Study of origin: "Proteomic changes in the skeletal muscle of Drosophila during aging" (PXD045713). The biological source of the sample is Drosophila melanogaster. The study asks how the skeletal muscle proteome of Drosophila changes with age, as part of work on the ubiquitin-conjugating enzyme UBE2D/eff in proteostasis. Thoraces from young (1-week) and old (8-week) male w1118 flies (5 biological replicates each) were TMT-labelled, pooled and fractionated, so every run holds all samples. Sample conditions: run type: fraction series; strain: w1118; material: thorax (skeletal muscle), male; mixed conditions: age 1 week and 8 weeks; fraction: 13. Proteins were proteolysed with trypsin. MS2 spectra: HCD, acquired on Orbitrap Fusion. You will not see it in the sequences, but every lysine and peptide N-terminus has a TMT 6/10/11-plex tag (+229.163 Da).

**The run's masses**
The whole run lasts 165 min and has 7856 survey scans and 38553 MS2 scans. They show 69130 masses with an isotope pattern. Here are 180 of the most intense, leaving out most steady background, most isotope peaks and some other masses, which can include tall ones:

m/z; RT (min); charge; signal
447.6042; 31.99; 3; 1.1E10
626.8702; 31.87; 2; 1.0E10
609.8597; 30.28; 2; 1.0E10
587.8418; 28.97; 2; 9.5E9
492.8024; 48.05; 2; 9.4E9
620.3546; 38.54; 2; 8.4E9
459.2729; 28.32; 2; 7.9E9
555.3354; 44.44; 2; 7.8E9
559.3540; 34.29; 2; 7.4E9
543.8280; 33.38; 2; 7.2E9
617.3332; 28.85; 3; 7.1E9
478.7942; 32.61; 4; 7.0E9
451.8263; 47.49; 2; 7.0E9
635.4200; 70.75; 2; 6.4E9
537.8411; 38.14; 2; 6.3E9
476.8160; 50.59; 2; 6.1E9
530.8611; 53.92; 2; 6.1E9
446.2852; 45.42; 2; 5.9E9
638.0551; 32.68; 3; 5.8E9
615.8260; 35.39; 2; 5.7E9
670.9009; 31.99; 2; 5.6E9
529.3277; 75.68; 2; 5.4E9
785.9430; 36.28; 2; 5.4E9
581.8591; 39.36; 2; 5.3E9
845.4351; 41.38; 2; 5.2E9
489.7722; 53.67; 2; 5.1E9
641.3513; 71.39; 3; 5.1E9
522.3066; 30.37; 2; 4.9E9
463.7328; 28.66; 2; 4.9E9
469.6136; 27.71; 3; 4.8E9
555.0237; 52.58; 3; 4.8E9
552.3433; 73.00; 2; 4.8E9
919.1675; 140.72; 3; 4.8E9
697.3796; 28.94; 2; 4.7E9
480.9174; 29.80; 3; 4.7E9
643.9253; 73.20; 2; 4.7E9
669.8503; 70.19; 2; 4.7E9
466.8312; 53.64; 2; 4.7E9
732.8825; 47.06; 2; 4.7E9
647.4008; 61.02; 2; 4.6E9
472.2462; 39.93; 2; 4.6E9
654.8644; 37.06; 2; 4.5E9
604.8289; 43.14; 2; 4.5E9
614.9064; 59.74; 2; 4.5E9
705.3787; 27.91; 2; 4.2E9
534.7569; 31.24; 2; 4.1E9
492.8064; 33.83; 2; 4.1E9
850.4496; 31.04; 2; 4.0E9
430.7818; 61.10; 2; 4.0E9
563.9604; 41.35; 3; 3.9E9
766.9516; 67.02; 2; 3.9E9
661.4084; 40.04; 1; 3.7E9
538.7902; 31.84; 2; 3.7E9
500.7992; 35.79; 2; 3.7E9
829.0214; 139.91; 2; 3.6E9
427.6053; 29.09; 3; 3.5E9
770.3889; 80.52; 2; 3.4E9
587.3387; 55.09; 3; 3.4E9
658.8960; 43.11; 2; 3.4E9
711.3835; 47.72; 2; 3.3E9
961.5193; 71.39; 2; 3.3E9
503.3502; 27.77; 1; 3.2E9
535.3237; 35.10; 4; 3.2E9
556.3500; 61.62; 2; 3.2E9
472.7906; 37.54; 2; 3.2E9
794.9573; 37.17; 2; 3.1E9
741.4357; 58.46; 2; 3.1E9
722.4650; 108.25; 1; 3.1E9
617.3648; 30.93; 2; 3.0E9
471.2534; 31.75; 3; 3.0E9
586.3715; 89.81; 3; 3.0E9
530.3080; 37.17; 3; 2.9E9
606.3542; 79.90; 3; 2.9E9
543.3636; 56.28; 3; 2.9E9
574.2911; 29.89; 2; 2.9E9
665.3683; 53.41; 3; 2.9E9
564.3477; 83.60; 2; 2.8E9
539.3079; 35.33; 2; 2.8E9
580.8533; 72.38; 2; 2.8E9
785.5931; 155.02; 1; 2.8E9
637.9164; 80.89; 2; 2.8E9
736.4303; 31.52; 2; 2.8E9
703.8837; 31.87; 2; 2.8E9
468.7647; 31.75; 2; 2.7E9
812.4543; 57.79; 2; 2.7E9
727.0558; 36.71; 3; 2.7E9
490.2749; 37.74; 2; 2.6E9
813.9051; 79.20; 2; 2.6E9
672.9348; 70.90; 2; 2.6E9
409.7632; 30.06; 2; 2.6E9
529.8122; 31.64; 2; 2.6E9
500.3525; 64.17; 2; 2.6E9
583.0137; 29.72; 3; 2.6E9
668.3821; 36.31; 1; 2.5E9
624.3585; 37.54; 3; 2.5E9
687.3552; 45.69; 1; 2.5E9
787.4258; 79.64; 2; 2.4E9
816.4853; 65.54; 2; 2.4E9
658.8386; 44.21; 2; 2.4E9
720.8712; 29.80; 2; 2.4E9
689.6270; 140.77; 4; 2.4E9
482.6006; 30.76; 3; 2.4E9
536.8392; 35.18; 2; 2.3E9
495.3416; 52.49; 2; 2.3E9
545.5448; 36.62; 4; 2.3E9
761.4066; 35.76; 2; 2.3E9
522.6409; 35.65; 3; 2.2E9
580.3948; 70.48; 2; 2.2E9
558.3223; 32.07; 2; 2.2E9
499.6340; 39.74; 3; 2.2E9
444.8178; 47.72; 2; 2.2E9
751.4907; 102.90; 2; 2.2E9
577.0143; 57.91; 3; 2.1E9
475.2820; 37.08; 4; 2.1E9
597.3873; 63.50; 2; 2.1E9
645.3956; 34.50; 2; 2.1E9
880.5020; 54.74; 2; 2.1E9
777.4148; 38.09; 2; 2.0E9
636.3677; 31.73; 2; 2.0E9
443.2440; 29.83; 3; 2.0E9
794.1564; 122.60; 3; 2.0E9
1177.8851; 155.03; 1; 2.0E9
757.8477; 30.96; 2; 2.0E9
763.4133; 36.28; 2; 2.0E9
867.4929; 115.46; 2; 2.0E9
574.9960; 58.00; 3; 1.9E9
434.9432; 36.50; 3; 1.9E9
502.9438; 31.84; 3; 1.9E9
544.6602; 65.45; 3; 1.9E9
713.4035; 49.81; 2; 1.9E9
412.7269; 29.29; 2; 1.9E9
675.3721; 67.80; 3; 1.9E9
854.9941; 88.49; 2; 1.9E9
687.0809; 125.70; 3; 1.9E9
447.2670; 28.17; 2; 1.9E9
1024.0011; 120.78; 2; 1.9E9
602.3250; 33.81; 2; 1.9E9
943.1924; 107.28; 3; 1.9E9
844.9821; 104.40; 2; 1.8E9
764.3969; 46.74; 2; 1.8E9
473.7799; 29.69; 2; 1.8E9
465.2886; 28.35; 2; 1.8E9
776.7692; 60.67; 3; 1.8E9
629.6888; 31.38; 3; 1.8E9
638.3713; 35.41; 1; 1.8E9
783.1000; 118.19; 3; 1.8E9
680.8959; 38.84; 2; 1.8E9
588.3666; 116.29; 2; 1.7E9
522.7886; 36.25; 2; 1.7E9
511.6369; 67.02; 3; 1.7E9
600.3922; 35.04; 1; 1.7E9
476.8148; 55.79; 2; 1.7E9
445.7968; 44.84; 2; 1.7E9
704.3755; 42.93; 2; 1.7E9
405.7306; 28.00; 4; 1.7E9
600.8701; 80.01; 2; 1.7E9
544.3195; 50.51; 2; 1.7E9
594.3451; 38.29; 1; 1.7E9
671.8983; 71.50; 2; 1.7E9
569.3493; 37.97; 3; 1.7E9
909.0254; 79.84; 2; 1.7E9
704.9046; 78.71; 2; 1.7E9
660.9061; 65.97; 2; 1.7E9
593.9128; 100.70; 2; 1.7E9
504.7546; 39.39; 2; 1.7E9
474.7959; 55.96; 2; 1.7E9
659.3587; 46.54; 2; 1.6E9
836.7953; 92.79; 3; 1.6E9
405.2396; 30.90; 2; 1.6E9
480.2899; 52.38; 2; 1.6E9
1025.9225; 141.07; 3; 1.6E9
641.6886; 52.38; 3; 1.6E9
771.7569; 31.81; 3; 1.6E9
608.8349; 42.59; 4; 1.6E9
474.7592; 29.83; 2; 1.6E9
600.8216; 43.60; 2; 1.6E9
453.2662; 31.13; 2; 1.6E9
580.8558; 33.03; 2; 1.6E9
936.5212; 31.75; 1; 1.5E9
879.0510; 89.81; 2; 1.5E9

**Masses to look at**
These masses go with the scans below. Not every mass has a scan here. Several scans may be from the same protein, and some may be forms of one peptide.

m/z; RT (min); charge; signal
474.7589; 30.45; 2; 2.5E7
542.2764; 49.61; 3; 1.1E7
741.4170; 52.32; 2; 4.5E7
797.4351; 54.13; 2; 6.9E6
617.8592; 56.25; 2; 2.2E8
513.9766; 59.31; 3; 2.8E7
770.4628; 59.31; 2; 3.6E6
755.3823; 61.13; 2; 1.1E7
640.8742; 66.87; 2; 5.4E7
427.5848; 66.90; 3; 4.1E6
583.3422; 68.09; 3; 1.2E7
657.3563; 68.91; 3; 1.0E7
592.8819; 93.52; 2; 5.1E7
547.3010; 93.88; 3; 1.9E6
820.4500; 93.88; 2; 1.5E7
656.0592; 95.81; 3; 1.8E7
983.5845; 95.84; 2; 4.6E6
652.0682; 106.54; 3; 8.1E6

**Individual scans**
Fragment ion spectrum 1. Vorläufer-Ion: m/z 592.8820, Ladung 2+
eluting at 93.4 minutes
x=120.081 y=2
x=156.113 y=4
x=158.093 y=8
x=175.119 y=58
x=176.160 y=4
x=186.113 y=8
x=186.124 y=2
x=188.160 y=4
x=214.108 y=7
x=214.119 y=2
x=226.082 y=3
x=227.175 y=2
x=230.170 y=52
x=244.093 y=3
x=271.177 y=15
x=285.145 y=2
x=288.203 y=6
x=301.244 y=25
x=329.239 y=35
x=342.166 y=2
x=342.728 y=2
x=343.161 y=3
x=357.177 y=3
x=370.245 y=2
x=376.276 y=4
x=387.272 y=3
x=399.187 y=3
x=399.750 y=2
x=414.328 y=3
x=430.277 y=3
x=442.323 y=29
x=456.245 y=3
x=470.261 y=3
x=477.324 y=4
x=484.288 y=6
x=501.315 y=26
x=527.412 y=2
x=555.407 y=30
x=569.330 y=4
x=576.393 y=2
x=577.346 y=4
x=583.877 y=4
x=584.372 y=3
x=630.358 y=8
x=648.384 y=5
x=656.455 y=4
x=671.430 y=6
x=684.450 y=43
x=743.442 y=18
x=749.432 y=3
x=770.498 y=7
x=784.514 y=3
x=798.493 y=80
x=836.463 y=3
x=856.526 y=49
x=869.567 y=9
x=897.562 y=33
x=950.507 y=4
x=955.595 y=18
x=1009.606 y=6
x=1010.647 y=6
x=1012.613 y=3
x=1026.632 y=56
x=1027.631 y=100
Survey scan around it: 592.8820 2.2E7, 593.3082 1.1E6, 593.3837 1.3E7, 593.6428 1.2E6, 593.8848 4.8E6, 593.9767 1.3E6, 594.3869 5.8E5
Sequences that fit:
* VLLENVIR (confidence 50%)
* LVLENVIR (confidence 25%)
* anything else (confidence 25%)
Assigned peaks under the best match:
* 175.119 = y1+
* 288.203 = y2+
* 387.272 = y3+
* 501.315 = y4+
* 630.358 = y5+
* 743.442 = y6+
* 856.526 = y7+
* 329.239 = b1+
* 442.323 = b2+
* 555.407 = b3+
* 684.450 = b4+
* 798.493 = b5+
* 897.562 = b6+
* 1010.647 = b7+
* 158.093 = y1-NH3+
* 271.177 = y2-NH3+
* 370.245 = y3-NH3+
* 484.288 = y4-NH3+
* 301.244 = a1+
* 414.328 = a2+
* 527.412 = a3+
* 656.455 = a4+
* 770.498 = a5+
* 869.567 = a6+
* 583.877 = p-H2O++
* 584.372 = p-NH3++
* 186.124 = int NV-CO
* 214.119 = int NV
* 226.082 = int EN-H2O
* 227.175 = int LL
* 244.093 = int EN
* 343.161 = int ENV
* 357.177 = int LEN
* 456.245 = int LENV
* 470.261 = int LLEN
* 230.170 = intact tag

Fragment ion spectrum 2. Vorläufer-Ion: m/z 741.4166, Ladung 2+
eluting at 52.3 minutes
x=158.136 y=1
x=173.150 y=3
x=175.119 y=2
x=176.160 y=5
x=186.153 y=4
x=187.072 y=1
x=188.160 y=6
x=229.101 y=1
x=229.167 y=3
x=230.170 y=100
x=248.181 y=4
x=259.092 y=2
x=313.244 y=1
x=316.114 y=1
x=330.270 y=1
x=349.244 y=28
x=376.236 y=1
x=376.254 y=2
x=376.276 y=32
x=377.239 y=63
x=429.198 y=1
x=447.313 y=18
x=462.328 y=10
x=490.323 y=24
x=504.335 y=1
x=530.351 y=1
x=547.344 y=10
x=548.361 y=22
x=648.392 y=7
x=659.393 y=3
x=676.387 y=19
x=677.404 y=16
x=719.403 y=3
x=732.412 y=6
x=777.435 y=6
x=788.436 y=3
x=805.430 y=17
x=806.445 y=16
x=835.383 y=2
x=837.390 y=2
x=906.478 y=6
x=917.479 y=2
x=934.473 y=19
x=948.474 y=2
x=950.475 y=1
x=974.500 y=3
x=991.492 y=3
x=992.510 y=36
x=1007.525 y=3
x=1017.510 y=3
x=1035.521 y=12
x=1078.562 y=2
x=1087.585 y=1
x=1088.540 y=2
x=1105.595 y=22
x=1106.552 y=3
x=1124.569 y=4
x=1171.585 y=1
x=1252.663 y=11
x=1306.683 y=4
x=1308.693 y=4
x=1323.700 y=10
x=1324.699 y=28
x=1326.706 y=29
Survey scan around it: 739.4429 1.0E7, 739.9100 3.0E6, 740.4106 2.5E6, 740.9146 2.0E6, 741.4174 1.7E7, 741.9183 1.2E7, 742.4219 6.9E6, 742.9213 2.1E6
Sequences that fit:
* FIGEEETAK (confidence 99%)
Assigned peaks:
* 376.276 = y1+
* 447.313 = y2+
* 548.361 = y3+
* 677.404 = y4+
* 806.445 = y5+
* 992.510 = y7+
* 1105.595 = y8+
* 377.239 = b1+
* 490.323 = b2+
* 547.344 = b3+
* 676.387 = b4+
* 805.430 = b5+
* 934.473 = b6+
* 1035.521 = b7+
* 1106.552 = b8+
* 530.351 = y3-H2O+
* 659.393 = y4-H2O+
* 788.436 = y5-H2O+
* 917.479 = y6-H2O+
* 974.500 = y7-H2O+
* 1087.585 = y8-H2O+
* 1017.510 = b7-H2O+
* 1088.540 = b8-H2O+
* 349.244 = a1+
* 462.328 = a2+
* 648.392 = a4+
* 777.435 = a5+
* 906.478 = a6+
* 1007.525 = a7+
* 1078.562 = a8+
* 732.412 = p-H2O++
* 187.072 = int GE
* 259.092 = int EE
* 316.114 = int GEE
* 429.198 = int IGEE
* 230.170 = intact tag

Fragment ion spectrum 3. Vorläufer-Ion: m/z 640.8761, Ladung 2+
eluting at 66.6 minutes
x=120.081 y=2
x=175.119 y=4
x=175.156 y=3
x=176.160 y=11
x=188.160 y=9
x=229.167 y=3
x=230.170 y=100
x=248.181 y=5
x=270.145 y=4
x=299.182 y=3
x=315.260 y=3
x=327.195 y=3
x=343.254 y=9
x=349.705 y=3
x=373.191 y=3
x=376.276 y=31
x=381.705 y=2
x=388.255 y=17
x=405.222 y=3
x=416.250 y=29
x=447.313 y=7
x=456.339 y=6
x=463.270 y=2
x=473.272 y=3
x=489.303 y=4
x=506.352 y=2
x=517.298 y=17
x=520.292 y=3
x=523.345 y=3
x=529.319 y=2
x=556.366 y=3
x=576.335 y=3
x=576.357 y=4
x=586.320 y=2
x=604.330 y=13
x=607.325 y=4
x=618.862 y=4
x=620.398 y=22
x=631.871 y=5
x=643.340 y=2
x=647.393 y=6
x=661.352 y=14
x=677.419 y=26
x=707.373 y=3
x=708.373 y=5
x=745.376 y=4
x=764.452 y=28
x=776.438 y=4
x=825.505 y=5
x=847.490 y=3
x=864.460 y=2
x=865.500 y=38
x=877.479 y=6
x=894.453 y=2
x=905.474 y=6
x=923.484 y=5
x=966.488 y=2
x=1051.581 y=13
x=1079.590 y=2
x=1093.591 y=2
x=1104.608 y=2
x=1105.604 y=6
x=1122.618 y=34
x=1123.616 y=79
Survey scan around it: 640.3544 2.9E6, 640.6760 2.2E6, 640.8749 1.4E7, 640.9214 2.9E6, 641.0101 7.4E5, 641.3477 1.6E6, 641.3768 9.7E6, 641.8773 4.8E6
Sequences that fit:
* WTSGPFK (confidence 99%)
Assigned peaks:
* 376.276 = y1+
* 523.345 = y2+
* 620.398 = y3+
* 677.419 = y4+
* 764.452 = y5+
* 865.500 = y6+
* 416.250 = b1+
* 517.298 = b2+
* 604.330 = b3+
* 661.352 = b4+
* 905.474 = b6+
* 847.490 = y6-H2O+
* 586.320 = b3-H2O+
* 643.340 = b4-H2O+
* 388.255 = a1+
* 489.303 = a2+
* 576.335 = a3+
* 877.479 = a6+
* 631.871 = p-H2O++
* 120.081 = immonium F
* 230.170 = intact tag

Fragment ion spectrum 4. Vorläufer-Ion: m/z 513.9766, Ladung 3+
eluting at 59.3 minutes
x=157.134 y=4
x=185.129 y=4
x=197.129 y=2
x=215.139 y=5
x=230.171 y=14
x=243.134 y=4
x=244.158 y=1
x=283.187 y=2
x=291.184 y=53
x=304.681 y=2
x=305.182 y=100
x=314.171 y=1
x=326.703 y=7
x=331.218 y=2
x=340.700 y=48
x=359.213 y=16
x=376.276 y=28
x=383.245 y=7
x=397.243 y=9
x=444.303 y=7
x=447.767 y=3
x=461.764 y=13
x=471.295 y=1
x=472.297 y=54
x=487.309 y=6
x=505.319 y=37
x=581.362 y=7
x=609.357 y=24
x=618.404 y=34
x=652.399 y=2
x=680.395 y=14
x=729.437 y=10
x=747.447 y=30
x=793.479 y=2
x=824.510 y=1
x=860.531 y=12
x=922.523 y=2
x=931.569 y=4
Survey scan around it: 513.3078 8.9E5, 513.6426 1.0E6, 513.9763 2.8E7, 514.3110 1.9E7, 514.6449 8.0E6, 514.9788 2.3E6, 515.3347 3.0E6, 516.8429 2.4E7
Sequences that fit:
* ELHALELEK (confidence 99%)
Assigned peaks:
* 376.276 = y1+
* 505.319 = y2+
* 618.404 = y3+
* 747.447 = y4+
* 860.531 = y5+
* 931.569 = y6+
* 359.213 = b1+
* 472.297 = b2+
* 609.357 = b3+
* 305.182 = b3++
* 680.395 = b4+
* 340.700 = b4++
* 793.479 = b5+
* 397.243 = b5++
* 922.523 = b6+
* 461.764 = b6++
* 487.309 = y2-H2O+
* 244.158 = y2-H2O++
* 729.437 = y4-H2O+
* 331.218 = a1+
* 444.303 = a2+
* 581.362 = a3+
* 652.399 = a4+
* 157.134 = int AL-CO
* 185.129 = int AL
* 215.139 = int LE-CO
* 243.134 = int LE
* 314.171 = int ALE
* 230.171 = intact tag

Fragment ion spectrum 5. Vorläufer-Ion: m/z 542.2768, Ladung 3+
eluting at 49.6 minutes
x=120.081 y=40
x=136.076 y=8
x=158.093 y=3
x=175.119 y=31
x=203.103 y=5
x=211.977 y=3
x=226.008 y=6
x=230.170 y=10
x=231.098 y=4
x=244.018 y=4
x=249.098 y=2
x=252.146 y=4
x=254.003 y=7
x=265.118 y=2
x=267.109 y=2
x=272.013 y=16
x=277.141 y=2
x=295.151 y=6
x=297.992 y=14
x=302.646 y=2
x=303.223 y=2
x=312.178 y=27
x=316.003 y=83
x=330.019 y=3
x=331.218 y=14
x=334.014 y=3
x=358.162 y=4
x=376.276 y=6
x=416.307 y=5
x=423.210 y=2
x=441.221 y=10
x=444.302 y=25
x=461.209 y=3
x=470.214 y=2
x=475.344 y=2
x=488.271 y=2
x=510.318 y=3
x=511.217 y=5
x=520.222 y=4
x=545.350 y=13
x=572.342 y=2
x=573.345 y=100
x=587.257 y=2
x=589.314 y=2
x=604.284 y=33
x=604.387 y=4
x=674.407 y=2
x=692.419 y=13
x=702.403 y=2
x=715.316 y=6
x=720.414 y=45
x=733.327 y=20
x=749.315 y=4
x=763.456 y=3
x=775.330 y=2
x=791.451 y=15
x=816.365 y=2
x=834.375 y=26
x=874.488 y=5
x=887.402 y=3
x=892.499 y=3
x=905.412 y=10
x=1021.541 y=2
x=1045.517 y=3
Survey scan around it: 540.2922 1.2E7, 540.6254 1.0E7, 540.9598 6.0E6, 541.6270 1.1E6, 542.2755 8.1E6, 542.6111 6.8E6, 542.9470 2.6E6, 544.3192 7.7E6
Sequences that fit:
* TLEFATEYEHR (confidence 99%)
Assigned peaks:
* 175.119 = y1+
* 312.178 = y2+
* 441.221 = y3+
* 604.284 = y4+
* 302.646 = y4++
* 733.327 = y5+
* 834.375 = y6+
* 905.412 = y7+
* 331.218 = b1+
* 444.302 = b2+
* 573.345 = b3+
* 720.414 = b4+
* 791.451 = b5+
* 892.499 = b6+
* 1021.541 = b7+
* 158.093 = y1-NH3+
* 295.151 = y2-NH3+
* 423.210 = y3-H2O+
* 587.257 = y4-NH3+
* 715.316 = y5-H2O+
* 358.162 = y5-H2O++
* 816.365 = y6-H2O+
* 887.402 = y7-H2O+
* 702.403 = b4-H2O+
* 874.488 = b6-H2O+
* 303.223 = a1+
* 416.307 = a2+
* 545.350 = a3+
* 692.419 = a4+
* 763.456 = a5+
* 203.103 = int TE-CO
* 231.098 = int TE
* 249.098 = int EH-H2O
* 267.109 = int EH
* 120.081 = immonium F
* 136.076 = immonium Y
* 230.170 = intact tag

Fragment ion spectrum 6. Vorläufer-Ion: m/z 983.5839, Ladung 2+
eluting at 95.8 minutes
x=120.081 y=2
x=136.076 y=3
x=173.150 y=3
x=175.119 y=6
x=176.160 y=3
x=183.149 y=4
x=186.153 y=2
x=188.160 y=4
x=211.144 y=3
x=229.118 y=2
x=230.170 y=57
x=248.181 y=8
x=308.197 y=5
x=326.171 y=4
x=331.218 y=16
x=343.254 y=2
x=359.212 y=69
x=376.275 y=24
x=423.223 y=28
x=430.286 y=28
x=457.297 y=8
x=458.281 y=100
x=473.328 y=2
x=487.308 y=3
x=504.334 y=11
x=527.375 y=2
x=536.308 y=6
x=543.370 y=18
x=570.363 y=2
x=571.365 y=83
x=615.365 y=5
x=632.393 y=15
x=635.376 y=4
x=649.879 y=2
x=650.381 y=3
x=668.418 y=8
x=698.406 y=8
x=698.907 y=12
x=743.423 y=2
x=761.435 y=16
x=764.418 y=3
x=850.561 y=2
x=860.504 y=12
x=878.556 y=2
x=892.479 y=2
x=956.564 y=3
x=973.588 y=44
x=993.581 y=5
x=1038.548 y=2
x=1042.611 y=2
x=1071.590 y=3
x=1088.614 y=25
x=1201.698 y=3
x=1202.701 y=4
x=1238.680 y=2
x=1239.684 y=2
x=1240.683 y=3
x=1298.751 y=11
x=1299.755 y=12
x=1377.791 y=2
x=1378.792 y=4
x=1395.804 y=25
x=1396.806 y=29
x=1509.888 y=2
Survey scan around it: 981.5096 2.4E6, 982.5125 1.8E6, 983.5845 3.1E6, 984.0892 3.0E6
Sequences that fit:
* EVLPPIDLVEQQK (confidence 99%)
Assigned peaks:
* 376.275 = y1+
* 504.334 = y2+
* 632.393 = y3+
* 761.435 = y4+
* 860.504 = y5+
* 973.588 = y6+
* 1088.614 = y7+
* 1201.698 = y8+
* 1298.751 = y9+
* 649.879 = y9++
* 1395.804 = y10+
* 698.406 = y10++
* 359.212 = b1+
* 458.281 = b2+
* 571.365 = b3+
* 668.418 = b4+
* 878.556 = b6+
* 993.581 = b7+
* 487.308 = y2-NH3+
* 615.365 = y3-NH3+
* 743.423 = y4-H2O+
* 956.564 = y6-NH3+
* 1071.590 = y7-NH3+
* 1377.791 = y10-H2O+
* 331.218 = a1+
* 430.286 = a2+
* 543.370 = a3+
* 850.561 = a6+
* 183.149 = int LP-CO
* 211.144 = int LP
* 229.118 = int ID
* 308.197 = int LPP
* 326.171 = int PID
* 423.223 = int PPID
* 536.308 = int PPIDL
* 635.376 = int PPIDLV
* 230.170 = intact tag
* 650.381 = y9++ M+1
* 698.907 = y10++ M+1
* 1202.701 = y8+ M+1
* 1299.755 = y9+ M+1
* 1396.806 = y10+ M+1

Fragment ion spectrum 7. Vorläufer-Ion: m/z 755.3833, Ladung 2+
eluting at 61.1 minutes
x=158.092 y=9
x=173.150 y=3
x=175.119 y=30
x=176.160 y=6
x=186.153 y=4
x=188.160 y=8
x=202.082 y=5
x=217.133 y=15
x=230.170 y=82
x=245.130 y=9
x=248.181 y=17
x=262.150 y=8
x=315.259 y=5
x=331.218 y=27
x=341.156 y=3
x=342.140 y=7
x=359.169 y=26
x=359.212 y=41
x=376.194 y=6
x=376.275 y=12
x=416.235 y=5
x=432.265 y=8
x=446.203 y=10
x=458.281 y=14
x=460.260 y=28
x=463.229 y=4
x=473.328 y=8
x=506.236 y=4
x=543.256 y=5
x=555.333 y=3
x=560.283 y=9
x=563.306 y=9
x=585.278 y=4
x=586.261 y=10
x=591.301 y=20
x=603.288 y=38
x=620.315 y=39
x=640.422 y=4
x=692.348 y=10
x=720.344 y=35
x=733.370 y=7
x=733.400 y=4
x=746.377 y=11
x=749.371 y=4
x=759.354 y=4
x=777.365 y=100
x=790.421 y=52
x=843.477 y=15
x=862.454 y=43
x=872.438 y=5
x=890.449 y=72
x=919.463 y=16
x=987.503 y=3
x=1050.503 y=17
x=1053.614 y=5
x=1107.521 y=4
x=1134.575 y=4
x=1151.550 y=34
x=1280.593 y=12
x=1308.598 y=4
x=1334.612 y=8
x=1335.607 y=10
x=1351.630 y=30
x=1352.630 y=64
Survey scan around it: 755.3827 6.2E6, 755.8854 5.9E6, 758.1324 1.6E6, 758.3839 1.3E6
Sequences that fit:
* ETMEGLPFNSR (confidence 99%)
Assigned peaks:
* 175.119 = y1+
* 262.150 = y2+
* 376.194 = y3+
* 620.315 = y5+
* 733.400 = y6+
* 790.421 = y7+
* 919.463 = y8+
* 1050.503 = y9+
* 1151.550 = y10+
* 359.212 = b1+
* 460.260 = b2+
* 591.301 = b3+
* 720.344 = b4+
* 777.365 = b5+
* 890.449 = b6+
* 987.503 = b7+
* 1134.575 = b8+
* 158.092 = y1-NH3+
* 359.169 = y3-NH3+
* 506.236 = y4-NH3+
* 603.288 = y5-NH3+
* 759.354 = b5-H2O+
* 872.438 = b6-H2O+
* 331.218 = a1+
* 432.265 = a2+
* 563.306 = a3+
* 692.348 = a4+
* 749.371 = a5+
* 862.454 = a6+
* 746.377 = p-H2O++
* 202.082 = int NS
* 217.133 = int PF-CO
* 245.130 = int PF
* 446.203 = int PFNS
* 230.170 = intact tag

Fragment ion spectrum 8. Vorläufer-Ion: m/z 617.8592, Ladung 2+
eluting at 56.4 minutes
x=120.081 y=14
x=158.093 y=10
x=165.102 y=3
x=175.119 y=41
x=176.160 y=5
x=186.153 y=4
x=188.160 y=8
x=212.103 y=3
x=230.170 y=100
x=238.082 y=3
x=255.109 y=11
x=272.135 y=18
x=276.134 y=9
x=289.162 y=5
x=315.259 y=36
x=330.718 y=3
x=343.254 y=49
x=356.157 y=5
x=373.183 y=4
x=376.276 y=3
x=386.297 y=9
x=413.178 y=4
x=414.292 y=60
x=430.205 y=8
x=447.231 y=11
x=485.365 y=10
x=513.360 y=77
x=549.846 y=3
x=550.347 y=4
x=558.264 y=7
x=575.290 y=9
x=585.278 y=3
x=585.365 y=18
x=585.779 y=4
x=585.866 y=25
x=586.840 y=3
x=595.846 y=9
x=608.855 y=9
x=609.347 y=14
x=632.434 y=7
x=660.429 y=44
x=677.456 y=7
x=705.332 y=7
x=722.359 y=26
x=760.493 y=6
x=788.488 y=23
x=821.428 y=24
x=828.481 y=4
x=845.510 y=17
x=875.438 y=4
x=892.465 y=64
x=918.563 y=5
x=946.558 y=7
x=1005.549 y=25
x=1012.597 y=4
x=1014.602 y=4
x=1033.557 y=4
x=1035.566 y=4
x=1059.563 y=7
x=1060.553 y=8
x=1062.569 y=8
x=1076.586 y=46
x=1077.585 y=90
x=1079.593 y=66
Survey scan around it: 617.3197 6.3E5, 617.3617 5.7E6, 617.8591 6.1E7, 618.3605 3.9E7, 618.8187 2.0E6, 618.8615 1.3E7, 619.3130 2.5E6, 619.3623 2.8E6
Sequences that fit:
* LAVFQGTNR (confidence 99%)
Assigned peaks:
* 175.119 = y1+
* 289.162 = y2+
* 447.231 = y4+
* 575.290 = y5+
* 722.359 = y6+
* 821.428 = y7+
* 892.465 = y8+
* 343.254 = b1+
* 414.292 = b2+
* 513.360 = b3+
* 660.429 = b4+
* 788.488 = b5+
* 845.510 = b6+
* 946.558 = b7+
* 158.093 = y1-NH3+
* 272.135 = y2-NH3+
* 373.183 = y3-NH3+
* 430.205 = y4-NH3+
* 558.264 = y5-NH3+
* 705.332 = y6-NH3+
* 875.438 = y8-NH3+
* 828.481 = b6-NH3+
* 315.259 = a1+
* 386.297 = a2+
* 485.365 = a3+
* 632.434 = a4+
* 760.493 = a5+
* 918.563 = a7+
* 608.855 = p-H2O++
* 609.347 = p-NH3++
* 276.134 = int FQ
* 120.081 = immonium F
* 230.170 = intact tag

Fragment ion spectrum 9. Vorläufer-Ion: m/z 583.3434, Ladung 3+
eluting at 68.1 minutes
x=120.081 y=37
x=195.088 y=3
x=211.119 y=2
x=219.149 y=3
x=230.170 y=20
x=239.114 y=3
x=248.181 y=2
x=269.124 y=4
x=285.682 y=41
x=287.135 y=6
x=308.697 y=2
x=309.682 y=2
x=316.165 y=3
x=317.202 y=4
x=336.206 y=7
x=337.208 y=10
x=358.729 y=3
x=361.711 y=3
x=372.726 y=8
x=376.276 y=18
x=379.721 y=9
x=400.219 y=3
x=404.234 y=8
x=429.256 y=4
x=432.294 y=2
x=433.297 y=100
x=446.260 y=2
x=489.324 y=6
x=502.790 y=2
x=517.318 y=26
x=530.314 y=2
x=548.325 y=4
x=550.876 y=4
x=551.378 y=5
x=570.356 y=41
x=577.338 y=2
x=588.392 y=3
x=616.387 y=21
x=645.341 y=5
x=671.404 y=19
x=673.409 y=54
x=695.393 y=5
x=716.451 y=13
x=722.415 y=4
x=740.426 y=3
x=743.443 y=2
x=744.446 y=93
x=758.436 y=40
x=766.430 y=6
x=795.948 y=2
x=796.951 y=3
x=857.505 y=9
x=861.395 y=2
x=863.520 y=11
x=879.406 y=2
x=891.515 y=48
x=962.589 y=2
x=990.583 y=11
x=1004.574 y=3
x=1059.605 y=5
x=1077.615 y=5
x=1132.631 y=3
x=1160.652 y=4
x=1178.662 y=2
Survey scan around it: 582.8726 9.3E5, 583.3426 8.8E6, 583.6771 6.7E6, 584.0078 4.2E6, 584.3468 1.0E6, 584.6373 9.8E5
Sequences that fit:
* SSLVGAFVSTHGK (confidence 99%)
Assigned peaks:
* 376.276 = y1+
* 433.297 = y2+
* 570.356 = y3+
* 285.682 = y3++
* 671.404 = y4+
* 336.206 = y4++
* 758.436 = y5+
* 379.721 = y5++
* 857.505 = y6+
* 429.256 = y6++
* 1004.574 = y7+
* 502.790 = y7++
* 1132.631 = y9+
* 317.202 = b1+
* 404.234 = b2+
* 517.318 = b3+
* 616.387 = b4+
* 673.409 = b5+
* 744.446 = b6+
* 891.515 = b7+
* 990.583 = b8+
* 1077.615 = b9+
* 1178.662 = b10+
* 740.426 = y5-H2O+
* 1059.605 = b9-H2O+
* 1160.652 = b10-H2O+
* 489.324 = a3+
* 588.392 = a4+
* 716.451 = a6+
* 863.520 = a7+
* 962.589 = a8+
* 577.338 = p-H2O+++
* 195.088 = int HG
* 211.119 = int TH-CO
* 239.114 = int TH
* 120.081 = immonium F
* 230.170 = intact tag

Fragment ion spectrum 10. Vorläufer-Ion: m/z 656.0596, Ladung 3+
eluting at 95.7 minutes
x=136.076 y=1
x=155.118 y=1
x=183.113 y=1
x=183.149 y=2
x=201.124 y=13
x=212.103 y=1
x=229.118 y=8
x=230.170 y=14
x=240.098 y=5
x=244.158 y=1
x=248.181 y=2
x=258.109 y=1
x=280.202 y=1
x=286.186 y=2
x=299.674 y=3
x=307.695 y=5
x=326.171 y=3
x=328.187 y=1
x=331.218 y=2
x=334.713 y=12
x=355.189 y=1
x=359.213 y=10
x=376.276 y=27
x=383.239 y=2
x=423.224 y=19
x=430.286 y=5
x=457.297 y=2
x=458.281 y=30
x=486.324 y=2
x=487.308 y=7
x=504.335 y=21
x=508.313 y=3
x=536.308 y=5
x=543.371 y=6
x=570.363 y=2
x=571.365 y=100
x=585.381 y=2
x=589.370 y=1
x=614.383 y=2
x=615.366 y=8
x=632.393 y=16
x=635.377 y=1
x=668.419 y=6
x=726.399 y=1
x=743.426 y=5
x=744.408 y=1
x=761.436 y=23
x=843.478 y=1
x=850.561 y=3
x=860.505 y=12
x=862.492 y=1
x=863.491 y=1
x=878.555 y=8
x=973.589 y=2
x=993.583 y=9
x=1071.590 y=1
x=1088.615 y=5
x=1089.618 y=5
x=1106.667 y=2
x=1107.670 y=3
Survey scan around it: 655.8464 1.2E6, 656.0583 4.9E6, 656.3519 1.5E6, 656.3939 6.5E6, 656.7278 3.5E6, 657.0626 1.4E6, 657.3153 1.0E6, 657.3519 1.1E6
The same neutral mass as scan 6, at another charge and at about the same time. Shared peaks include that scan's b7+, y1+, y2+, y3+, y4+, y5+, y6+ and y7+.
Sequences that fit:
* EVLPPIDLVEQQK (confidence 99%)
Assigned peaks:
* 376.276 = y1+
* 504.335 = y2+
* 632.393 = y3+
* 761.436 = y4+
* 860.505 = y5+
* 973.589 = y6+
* 1088.615 = y7+
* 359.213 = b1+
* 458.281 = b2+
* 571.365 = b3+
* 668.419 = b4+
* 878.555 = b6+
* 993.583 = b7+
* 1106.667 = b8+
* 486.324 = y2-H2O+
* 487.308 = y2-NH3+
* 244.158 = y2-NH3++
* 614.383 = y3-H2O+
* 615.366 = y3-NH3+
* 743.426 = y4-H2O+
* 744.408 = y4-NH3+
* 843.478 = y5-NH3+
* 1071.590 = y7-NH3+
* 331.218 = a1+
* 430.286 = a2+
* 543.371 = a3+
* 850.561 = a6+
* 201.124 = int ID-CO
* 229.118 = int ID
* 240.098 = int EQ-H2O
* 258.109 = int EQ
* 326.171 = int PID
* 328.187 = int DLV
* 423.224 = int PPID
* 536.308 = int PPIDL
* 635.377 = int PPIDLV
* 230.170 = intact tag
* 1089.618 = y7+ M+1

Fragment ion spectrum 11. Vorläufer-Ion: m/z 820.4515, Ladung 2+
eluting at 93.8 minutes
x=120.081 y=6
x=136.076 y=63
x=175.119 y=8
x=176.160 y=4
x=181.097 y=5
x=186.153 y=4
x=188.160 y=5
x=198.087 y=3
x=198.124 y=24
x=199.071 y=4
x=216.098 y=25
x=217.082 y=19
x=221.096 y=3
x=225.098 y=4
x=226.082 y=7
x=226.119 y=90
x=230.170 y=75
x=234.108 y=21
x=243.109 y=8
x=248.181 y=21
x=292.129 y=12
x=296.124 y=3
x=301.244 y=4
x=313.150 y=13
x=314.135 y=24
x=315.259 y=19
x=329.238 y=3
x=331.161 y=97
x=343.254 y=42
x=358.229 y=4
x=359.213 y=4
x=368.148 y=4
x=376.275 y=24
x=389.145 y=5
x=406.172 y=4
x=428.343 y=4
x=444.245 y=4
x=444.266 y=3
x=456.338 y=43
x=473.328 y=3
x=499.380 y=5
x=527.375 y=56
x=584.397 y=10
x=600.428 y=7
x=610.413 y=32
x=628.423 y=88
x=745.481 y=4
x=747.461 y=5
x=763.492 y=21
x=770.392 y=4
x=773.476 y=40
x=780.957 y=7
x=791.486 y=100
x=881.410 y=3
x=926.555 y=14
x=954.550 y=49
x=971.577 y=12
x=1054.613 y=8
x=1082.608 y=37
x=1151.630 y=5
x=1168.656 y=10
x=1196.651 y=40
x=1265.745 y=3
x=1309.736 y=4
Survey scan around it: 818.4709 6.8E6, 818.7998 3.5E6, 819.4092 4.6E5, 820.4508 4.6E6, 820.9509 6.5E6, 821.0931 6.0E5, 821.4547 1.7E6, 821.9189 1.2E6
Sequences that fit:
* ILATYYQNLPQS (confidence 99%)
Assigned peaks:
* 234.108 = y2+
* 331.161 = y3+
* 444.245 = y4+
* 343.254 = b1+
* 456.338 = b2+
* 527.375 = b3+
* 628.423 = b4+
* 791.486 = b5+
* 954.550 = b6+
* 1082.608 = b7+
* 1196.651 = b8+
* 1309.736 = b9+
* 216.098 = y2-H2O+
* 217.082 = y2-NH3+
* 313.150 = y3-H2O+
* 314.135 = y3-NH3+
* 610.413 = b4-H2O+
* 773.476 = b5-H2O+
* 315.259 = a1+
* 428.343 = a2+
* 499.380 = a3+
* 600.428 = a4+
* 763.492 = a5+
* 926.555 = a6+
* 1054.613 = a7+
* 1168.656 = a8+
* 198.124 = int PQ-CO
* 226.119 = int PQ
* 243.109 = int QN
* 292.129 = int YQ
* 406.172 = int YQN
* 136.076 = immonium Y
* 230.170 = intact tag

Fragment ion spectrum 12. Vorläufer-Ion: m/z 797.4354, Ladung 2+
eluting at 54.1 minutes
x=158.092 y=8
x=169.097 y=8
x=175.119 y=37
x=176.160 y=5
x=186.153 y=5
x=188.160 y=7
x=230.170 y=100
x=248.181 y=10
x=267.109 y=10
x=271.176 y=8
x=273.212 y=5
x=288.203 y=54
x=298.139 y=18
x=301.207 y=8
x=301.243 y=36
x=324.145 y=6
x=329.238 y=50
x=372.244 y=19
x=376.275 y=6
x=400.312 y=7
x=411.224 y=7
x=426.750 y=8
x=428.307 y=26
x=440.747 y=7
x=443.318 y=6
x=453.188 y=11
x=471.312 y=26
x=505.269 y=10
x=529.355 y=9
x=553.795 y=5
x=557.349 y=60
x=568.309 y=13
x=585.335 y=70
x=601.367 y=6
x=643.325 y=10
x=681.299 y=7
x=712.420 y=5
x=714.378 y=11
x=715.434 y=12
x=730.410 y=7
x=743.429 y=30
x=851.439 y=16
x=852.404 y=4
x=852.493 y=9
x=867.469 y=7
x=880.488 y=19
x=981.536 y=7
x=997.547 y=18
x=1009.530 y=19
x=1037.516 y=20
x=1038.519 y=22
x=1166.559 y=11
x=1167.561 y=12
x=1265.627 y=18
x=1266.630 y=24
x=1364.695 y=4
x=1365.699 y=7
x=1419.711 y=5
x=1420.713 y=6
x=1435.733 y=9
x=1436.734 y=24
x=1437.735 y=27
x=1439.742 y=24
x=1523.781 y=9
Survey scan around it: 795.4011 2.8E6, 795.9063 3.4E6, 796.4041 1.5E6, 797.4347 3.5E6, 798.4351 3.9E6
Sequences that fit:
* VVEWHEPAELR (confidence 99%)
Assigned peaks:
* 175.119 = y1+
* 288.203 = y2+
* 585.335 = y5+
* 714.378 = y6+
* 851.439 = y7+
* 1037.516 = y8+
* 1166.559 = y9+
* 1265.627 = y10+
* 329.238 = b1+
* 428.307 = b2+
* 557.349 = b3+
* 743.429 = b4+
* 880.488 = b5+
* 440.747 = b5++
* 1009.530 = b6+
* 505.269 = b6++
* 553.795 = b7++
* 158.092 = y1-NH3+
* 271.176 = y2-NH3+
* 568.309 = y5-NH3+
* 301.243 = a1+
* 400.312 = a2+
* 529.355 = a3+
* 715.434 = a4+
* 852.493 = a5+
* 981.536 = a6+
* 169.097 = int PA
* 267.109 = int HE
* 298.139 = int EPA
* 324.145 = int WH
* 411.224 = int PAEL
* 453.188 = int EWH
* 230.170 = intact tag
* 1038.519 = y8+ M+1
* 1167.561 = y9+ M+1
* 1266.630 = y10+ M+1

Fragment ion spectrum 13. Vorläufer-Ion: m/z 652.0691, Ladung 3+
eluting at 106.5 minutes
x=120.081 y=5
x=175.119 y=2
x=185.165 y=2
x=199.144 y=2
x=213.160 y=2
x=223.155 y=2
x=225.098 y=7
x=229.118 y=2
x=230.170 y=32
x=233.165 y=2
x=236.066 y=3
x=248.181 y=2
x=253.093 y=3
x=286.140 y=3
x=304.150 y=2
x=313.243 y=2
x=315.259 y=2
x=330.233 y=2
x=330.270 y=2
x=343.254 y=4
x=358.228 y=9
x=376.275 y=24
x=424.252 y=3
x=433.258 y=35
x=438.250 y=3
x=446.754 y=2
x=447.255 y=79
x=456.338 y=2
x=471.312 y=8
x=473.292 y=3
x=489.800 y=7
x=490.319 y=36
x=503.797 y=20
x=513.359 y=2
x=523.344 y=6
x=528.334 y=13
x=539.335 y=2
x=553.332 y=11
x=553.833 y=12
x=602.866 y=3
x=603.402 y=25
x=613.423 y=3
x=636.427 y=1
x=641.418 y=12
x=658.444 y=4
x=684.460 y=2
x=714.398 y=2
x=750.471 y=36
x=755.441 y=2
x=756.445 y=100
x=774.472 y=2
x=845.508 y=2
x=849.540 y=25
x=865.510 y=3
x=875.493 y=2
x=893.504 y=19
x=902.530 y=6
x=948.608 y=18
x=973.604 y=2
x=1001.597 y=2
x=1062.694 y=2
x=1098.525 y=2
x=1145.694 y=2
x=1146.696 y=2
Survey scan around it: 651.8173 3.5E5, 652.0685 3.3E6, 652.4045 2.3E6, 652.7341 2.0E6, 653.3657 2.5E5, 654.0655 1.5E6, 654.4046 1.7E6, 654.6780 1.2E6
Sequences that fit:
* QIGIDHIVVFINK (confidence 99%)
Assigned peaks:
* 376.275 = y1+
* 490.319 = y2+
* 603.402 = y3+
* 750.471 = y4+
* 849.540 = y5+
* 948.608 = y6+
* 358.228 = b1+
* 471.312 = b2+
* 528.334 = b3+
* 641.418 = b4+
* 756.445 = b5+
* 893.504 = b6+
* 447.255 = b6++
* 503.797 = b7++
* 553.332 = b8++
* 602.866 = b9++
* 473.292 = y2-NH3+
* 875.493 = b6-H2O+
* 438.250 = b6-H2O++
* 330.233 = a1+
* 613.423 = a4+
* 865.510 = a6+
* 185.165 = int IV-CO
* 199.144 = int VV
* 213.160 = int IV
* 225.098 = int DH-CO
* 229.118 = int ID
* 253.093 = int DH
* 286.140 = int GID
* 120.081 = immonium F
* 230.170 = intact tag
* 553.833 = b8++ M+1

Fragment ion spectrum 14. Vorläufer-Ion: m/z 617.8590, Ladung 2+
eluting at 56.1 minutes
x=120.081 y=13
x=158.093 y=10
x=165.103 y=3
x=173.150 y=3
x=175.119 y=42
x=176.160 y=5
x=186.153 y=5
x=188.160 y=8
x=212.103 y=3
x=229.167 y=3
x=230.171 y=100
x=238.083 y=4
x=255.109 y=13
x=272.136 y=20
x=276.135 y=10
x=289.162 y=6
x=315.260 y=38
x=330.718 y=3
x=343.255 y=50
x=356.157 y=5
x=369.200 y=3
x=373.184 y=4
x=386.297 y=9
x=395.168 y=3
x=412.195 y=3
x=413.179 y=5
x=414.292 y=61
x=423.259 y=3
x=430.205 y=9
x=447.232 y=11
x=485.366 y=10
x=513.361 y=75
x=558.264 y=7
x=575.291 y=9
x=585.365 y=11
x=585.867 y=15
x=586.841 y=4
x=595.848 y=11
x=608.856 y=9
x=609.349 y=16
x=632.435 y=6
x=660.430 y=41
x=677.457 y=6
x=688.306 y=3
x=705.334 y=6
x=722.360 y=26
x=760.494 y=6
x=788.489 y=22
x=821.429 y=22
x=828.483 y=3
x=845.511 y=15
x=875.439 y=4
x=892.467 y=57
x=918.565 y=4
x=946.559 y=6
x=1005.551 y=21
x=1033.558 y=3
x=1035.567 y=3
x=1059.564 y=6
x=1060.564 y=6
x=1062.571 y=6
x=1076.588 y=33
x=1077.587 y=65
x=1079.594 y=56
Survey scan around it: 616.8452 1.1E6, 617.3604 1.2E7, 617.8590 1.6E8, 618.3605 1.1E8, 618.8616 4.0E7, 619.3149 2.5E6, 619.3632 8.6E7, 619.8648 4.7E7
Same precursor as scan 8 and at about the same time. Recurring here: scan 8's b7+, y1+, y2+, y4+, y5+, y6+, y7+ and y8+.
Sequences that fit:
* LAVFQGTNR (confidence 99%)
Assigned peaks:
* 175.119 = y1+
* 289.162 = y2+
* 447.232 = y4+
* 575.291 = y5+
* 722.360 = y6+
* 821.429 = y7+
* 892.467 = y8+
* 343.255 = b1+
* 414.292 = b2+
* 513.361 = b3+
* 660.430 = b4+
* 788.489 = b5+
* 845.511 = b6+
* 946.559 = b7+
* 158.093 = y1-NH3+
* 272.136 = y2-NH3+
* 373.184 = y3-NH3+
* 430.205 = y4-NH3+
* 558.264 = y5-NH3+
* 705.334 = y6-NH3+
* 875.439 = y8-NH3+
* 828.483 = b6-NH3+
* 315.260 = a1+
* 386.297 = a2+
* 485.366 = a3+
* 632.435 = a4+
* 760.494 = a5+
* 918.565 = a7+
* 608.856 = p-H2O++
* 609.349 = p-NH3++
* 276.135 = int FQ
* 120.081 = immonium F
* 230.171 = intact tag

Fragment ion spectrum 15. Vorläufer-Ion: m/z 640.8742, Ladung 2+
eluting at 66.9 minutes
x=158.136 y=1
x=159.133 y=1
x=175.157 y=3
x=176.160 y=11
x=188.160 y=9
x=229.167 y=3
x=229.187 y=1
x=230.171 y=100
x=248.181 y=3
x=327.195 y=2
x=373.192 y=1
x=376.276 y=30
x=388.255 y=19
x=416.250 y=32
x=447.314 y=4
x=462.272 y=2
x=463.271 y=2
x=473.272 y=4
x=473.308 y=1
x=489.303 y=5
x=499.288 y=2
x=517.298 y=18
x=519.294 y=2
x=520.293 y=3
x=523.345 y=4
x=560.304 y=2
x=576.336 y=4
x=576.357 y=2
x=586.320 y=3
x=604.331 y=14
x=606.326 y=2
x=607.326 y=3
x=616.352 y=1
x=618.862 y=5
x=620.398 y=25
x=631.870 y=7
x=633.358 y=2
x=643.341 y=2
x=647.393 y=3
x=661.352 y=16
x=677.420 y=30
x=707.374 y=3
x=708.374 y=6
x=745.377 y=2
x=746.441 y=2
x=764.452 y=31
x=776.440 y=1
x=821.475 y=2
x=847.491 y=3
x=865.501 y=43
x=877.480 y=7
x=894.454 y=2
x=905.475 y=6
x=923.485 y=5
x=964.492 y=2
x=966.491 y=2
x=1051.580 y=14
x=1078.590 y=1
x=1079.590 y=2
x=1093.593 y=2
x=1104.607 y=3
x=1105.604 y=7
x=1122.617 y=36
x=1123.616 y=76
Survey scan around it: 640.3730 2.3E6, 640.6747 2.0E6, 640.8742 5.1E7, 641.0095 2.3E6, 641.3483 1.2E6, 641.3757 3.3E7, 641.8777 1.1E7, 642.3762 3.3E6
The same precursor as scan 3 and at about the same time. The peaks in common include scan 3's b4+, b6+, y1+, y2+, y3+, y4+, y5+ and y6+.
Sequences that fit:
* WTSGPFK (confidence 99%)
Assigned peaks:
* 376.276 = y1+
* 523.345 = y2+
* 620.398 = y3+
* 677.420 = y4+
* 764.452 = y5+
* 865.501 = y6+
* 416.250 = b1+
* 517.298 = b2+
* 604.331 = b3+
* 661.352 = b4+
* 905.475 = b6+
* 746.441 = y5-H2O+
* 847.491 = y6-H2O+
* 499.288 = b2-H2O+
* 586.320 = b3-H2O+
* 643.341 = b4-H2O+
* 388.255 = a1+
* 489.303 = a2+
* 576.336 = a3+
* 633.358 = a4+
* 877.480 = a6+
* 631.870 = p-H2O++
* 230.171 = intact tag

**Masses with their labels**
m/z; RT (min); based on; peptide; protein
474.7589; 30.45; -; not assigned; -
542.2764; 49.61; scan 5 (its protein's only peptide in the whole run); TLEFATEYEHR; RfC38 (rests on one peptide)
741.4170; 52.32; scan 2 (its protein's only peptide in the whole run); FIGEEETAK; IMP (rests on one peptide)
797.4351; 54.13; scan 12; VVEWHEPAELR; Adc
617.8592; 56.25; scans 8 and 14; LAVFQGTNR; Adc
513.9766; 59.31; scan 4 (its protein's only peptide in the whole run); ELHALELEK; Golgin245 (rests on one peptide)
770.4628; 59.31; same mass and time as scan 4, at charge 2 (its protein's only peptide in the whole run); ELHALELEK; Golgin245 (rests on one peptide)
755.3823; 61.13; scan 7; ETMEGLPFNSR; Nepl18
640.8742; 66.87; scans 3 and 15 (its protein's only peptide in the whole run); WTSGPFK; AttC (rests on one peptide)
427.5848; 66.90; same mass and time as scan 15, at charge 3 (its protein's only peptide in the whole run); WTSGPFK; AttC (rests on one peptide)
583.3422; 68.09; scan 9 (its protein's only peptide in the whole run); SSLVGAFVSTHGK; Stim (rests on one peptide)
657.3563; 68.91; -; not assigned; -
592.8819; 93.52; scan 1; VLLENVIR (uncertain); -
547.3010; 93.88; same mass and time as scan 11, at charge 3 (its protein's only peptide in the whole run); ILATYYQNLPQS; Papss-RD (rests on one peptide)
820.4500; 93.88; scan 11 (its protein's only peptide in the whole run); ILATYYQNLPQS; Papss-RD (rests on one peptide)
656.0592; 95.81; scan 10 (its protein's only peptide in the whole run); EVLPPIDLVEQQK; ND-B14.5A (rests on one peptide)
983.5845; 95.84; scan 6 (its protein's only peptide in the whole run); EVLPPIDLVEQQK; ND-B14.5A (rests on one peptide)
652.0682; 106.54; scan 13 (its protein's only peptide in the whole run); QIGIDHIVVFINK; EfTuM (rests on one peptide)

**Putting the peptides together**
- Scans 8, 12 and 14: 2 peptides of Black, isoform A (Adc, Q24062). These scans cover residues 110-118 and 122-132 of its 575 residues.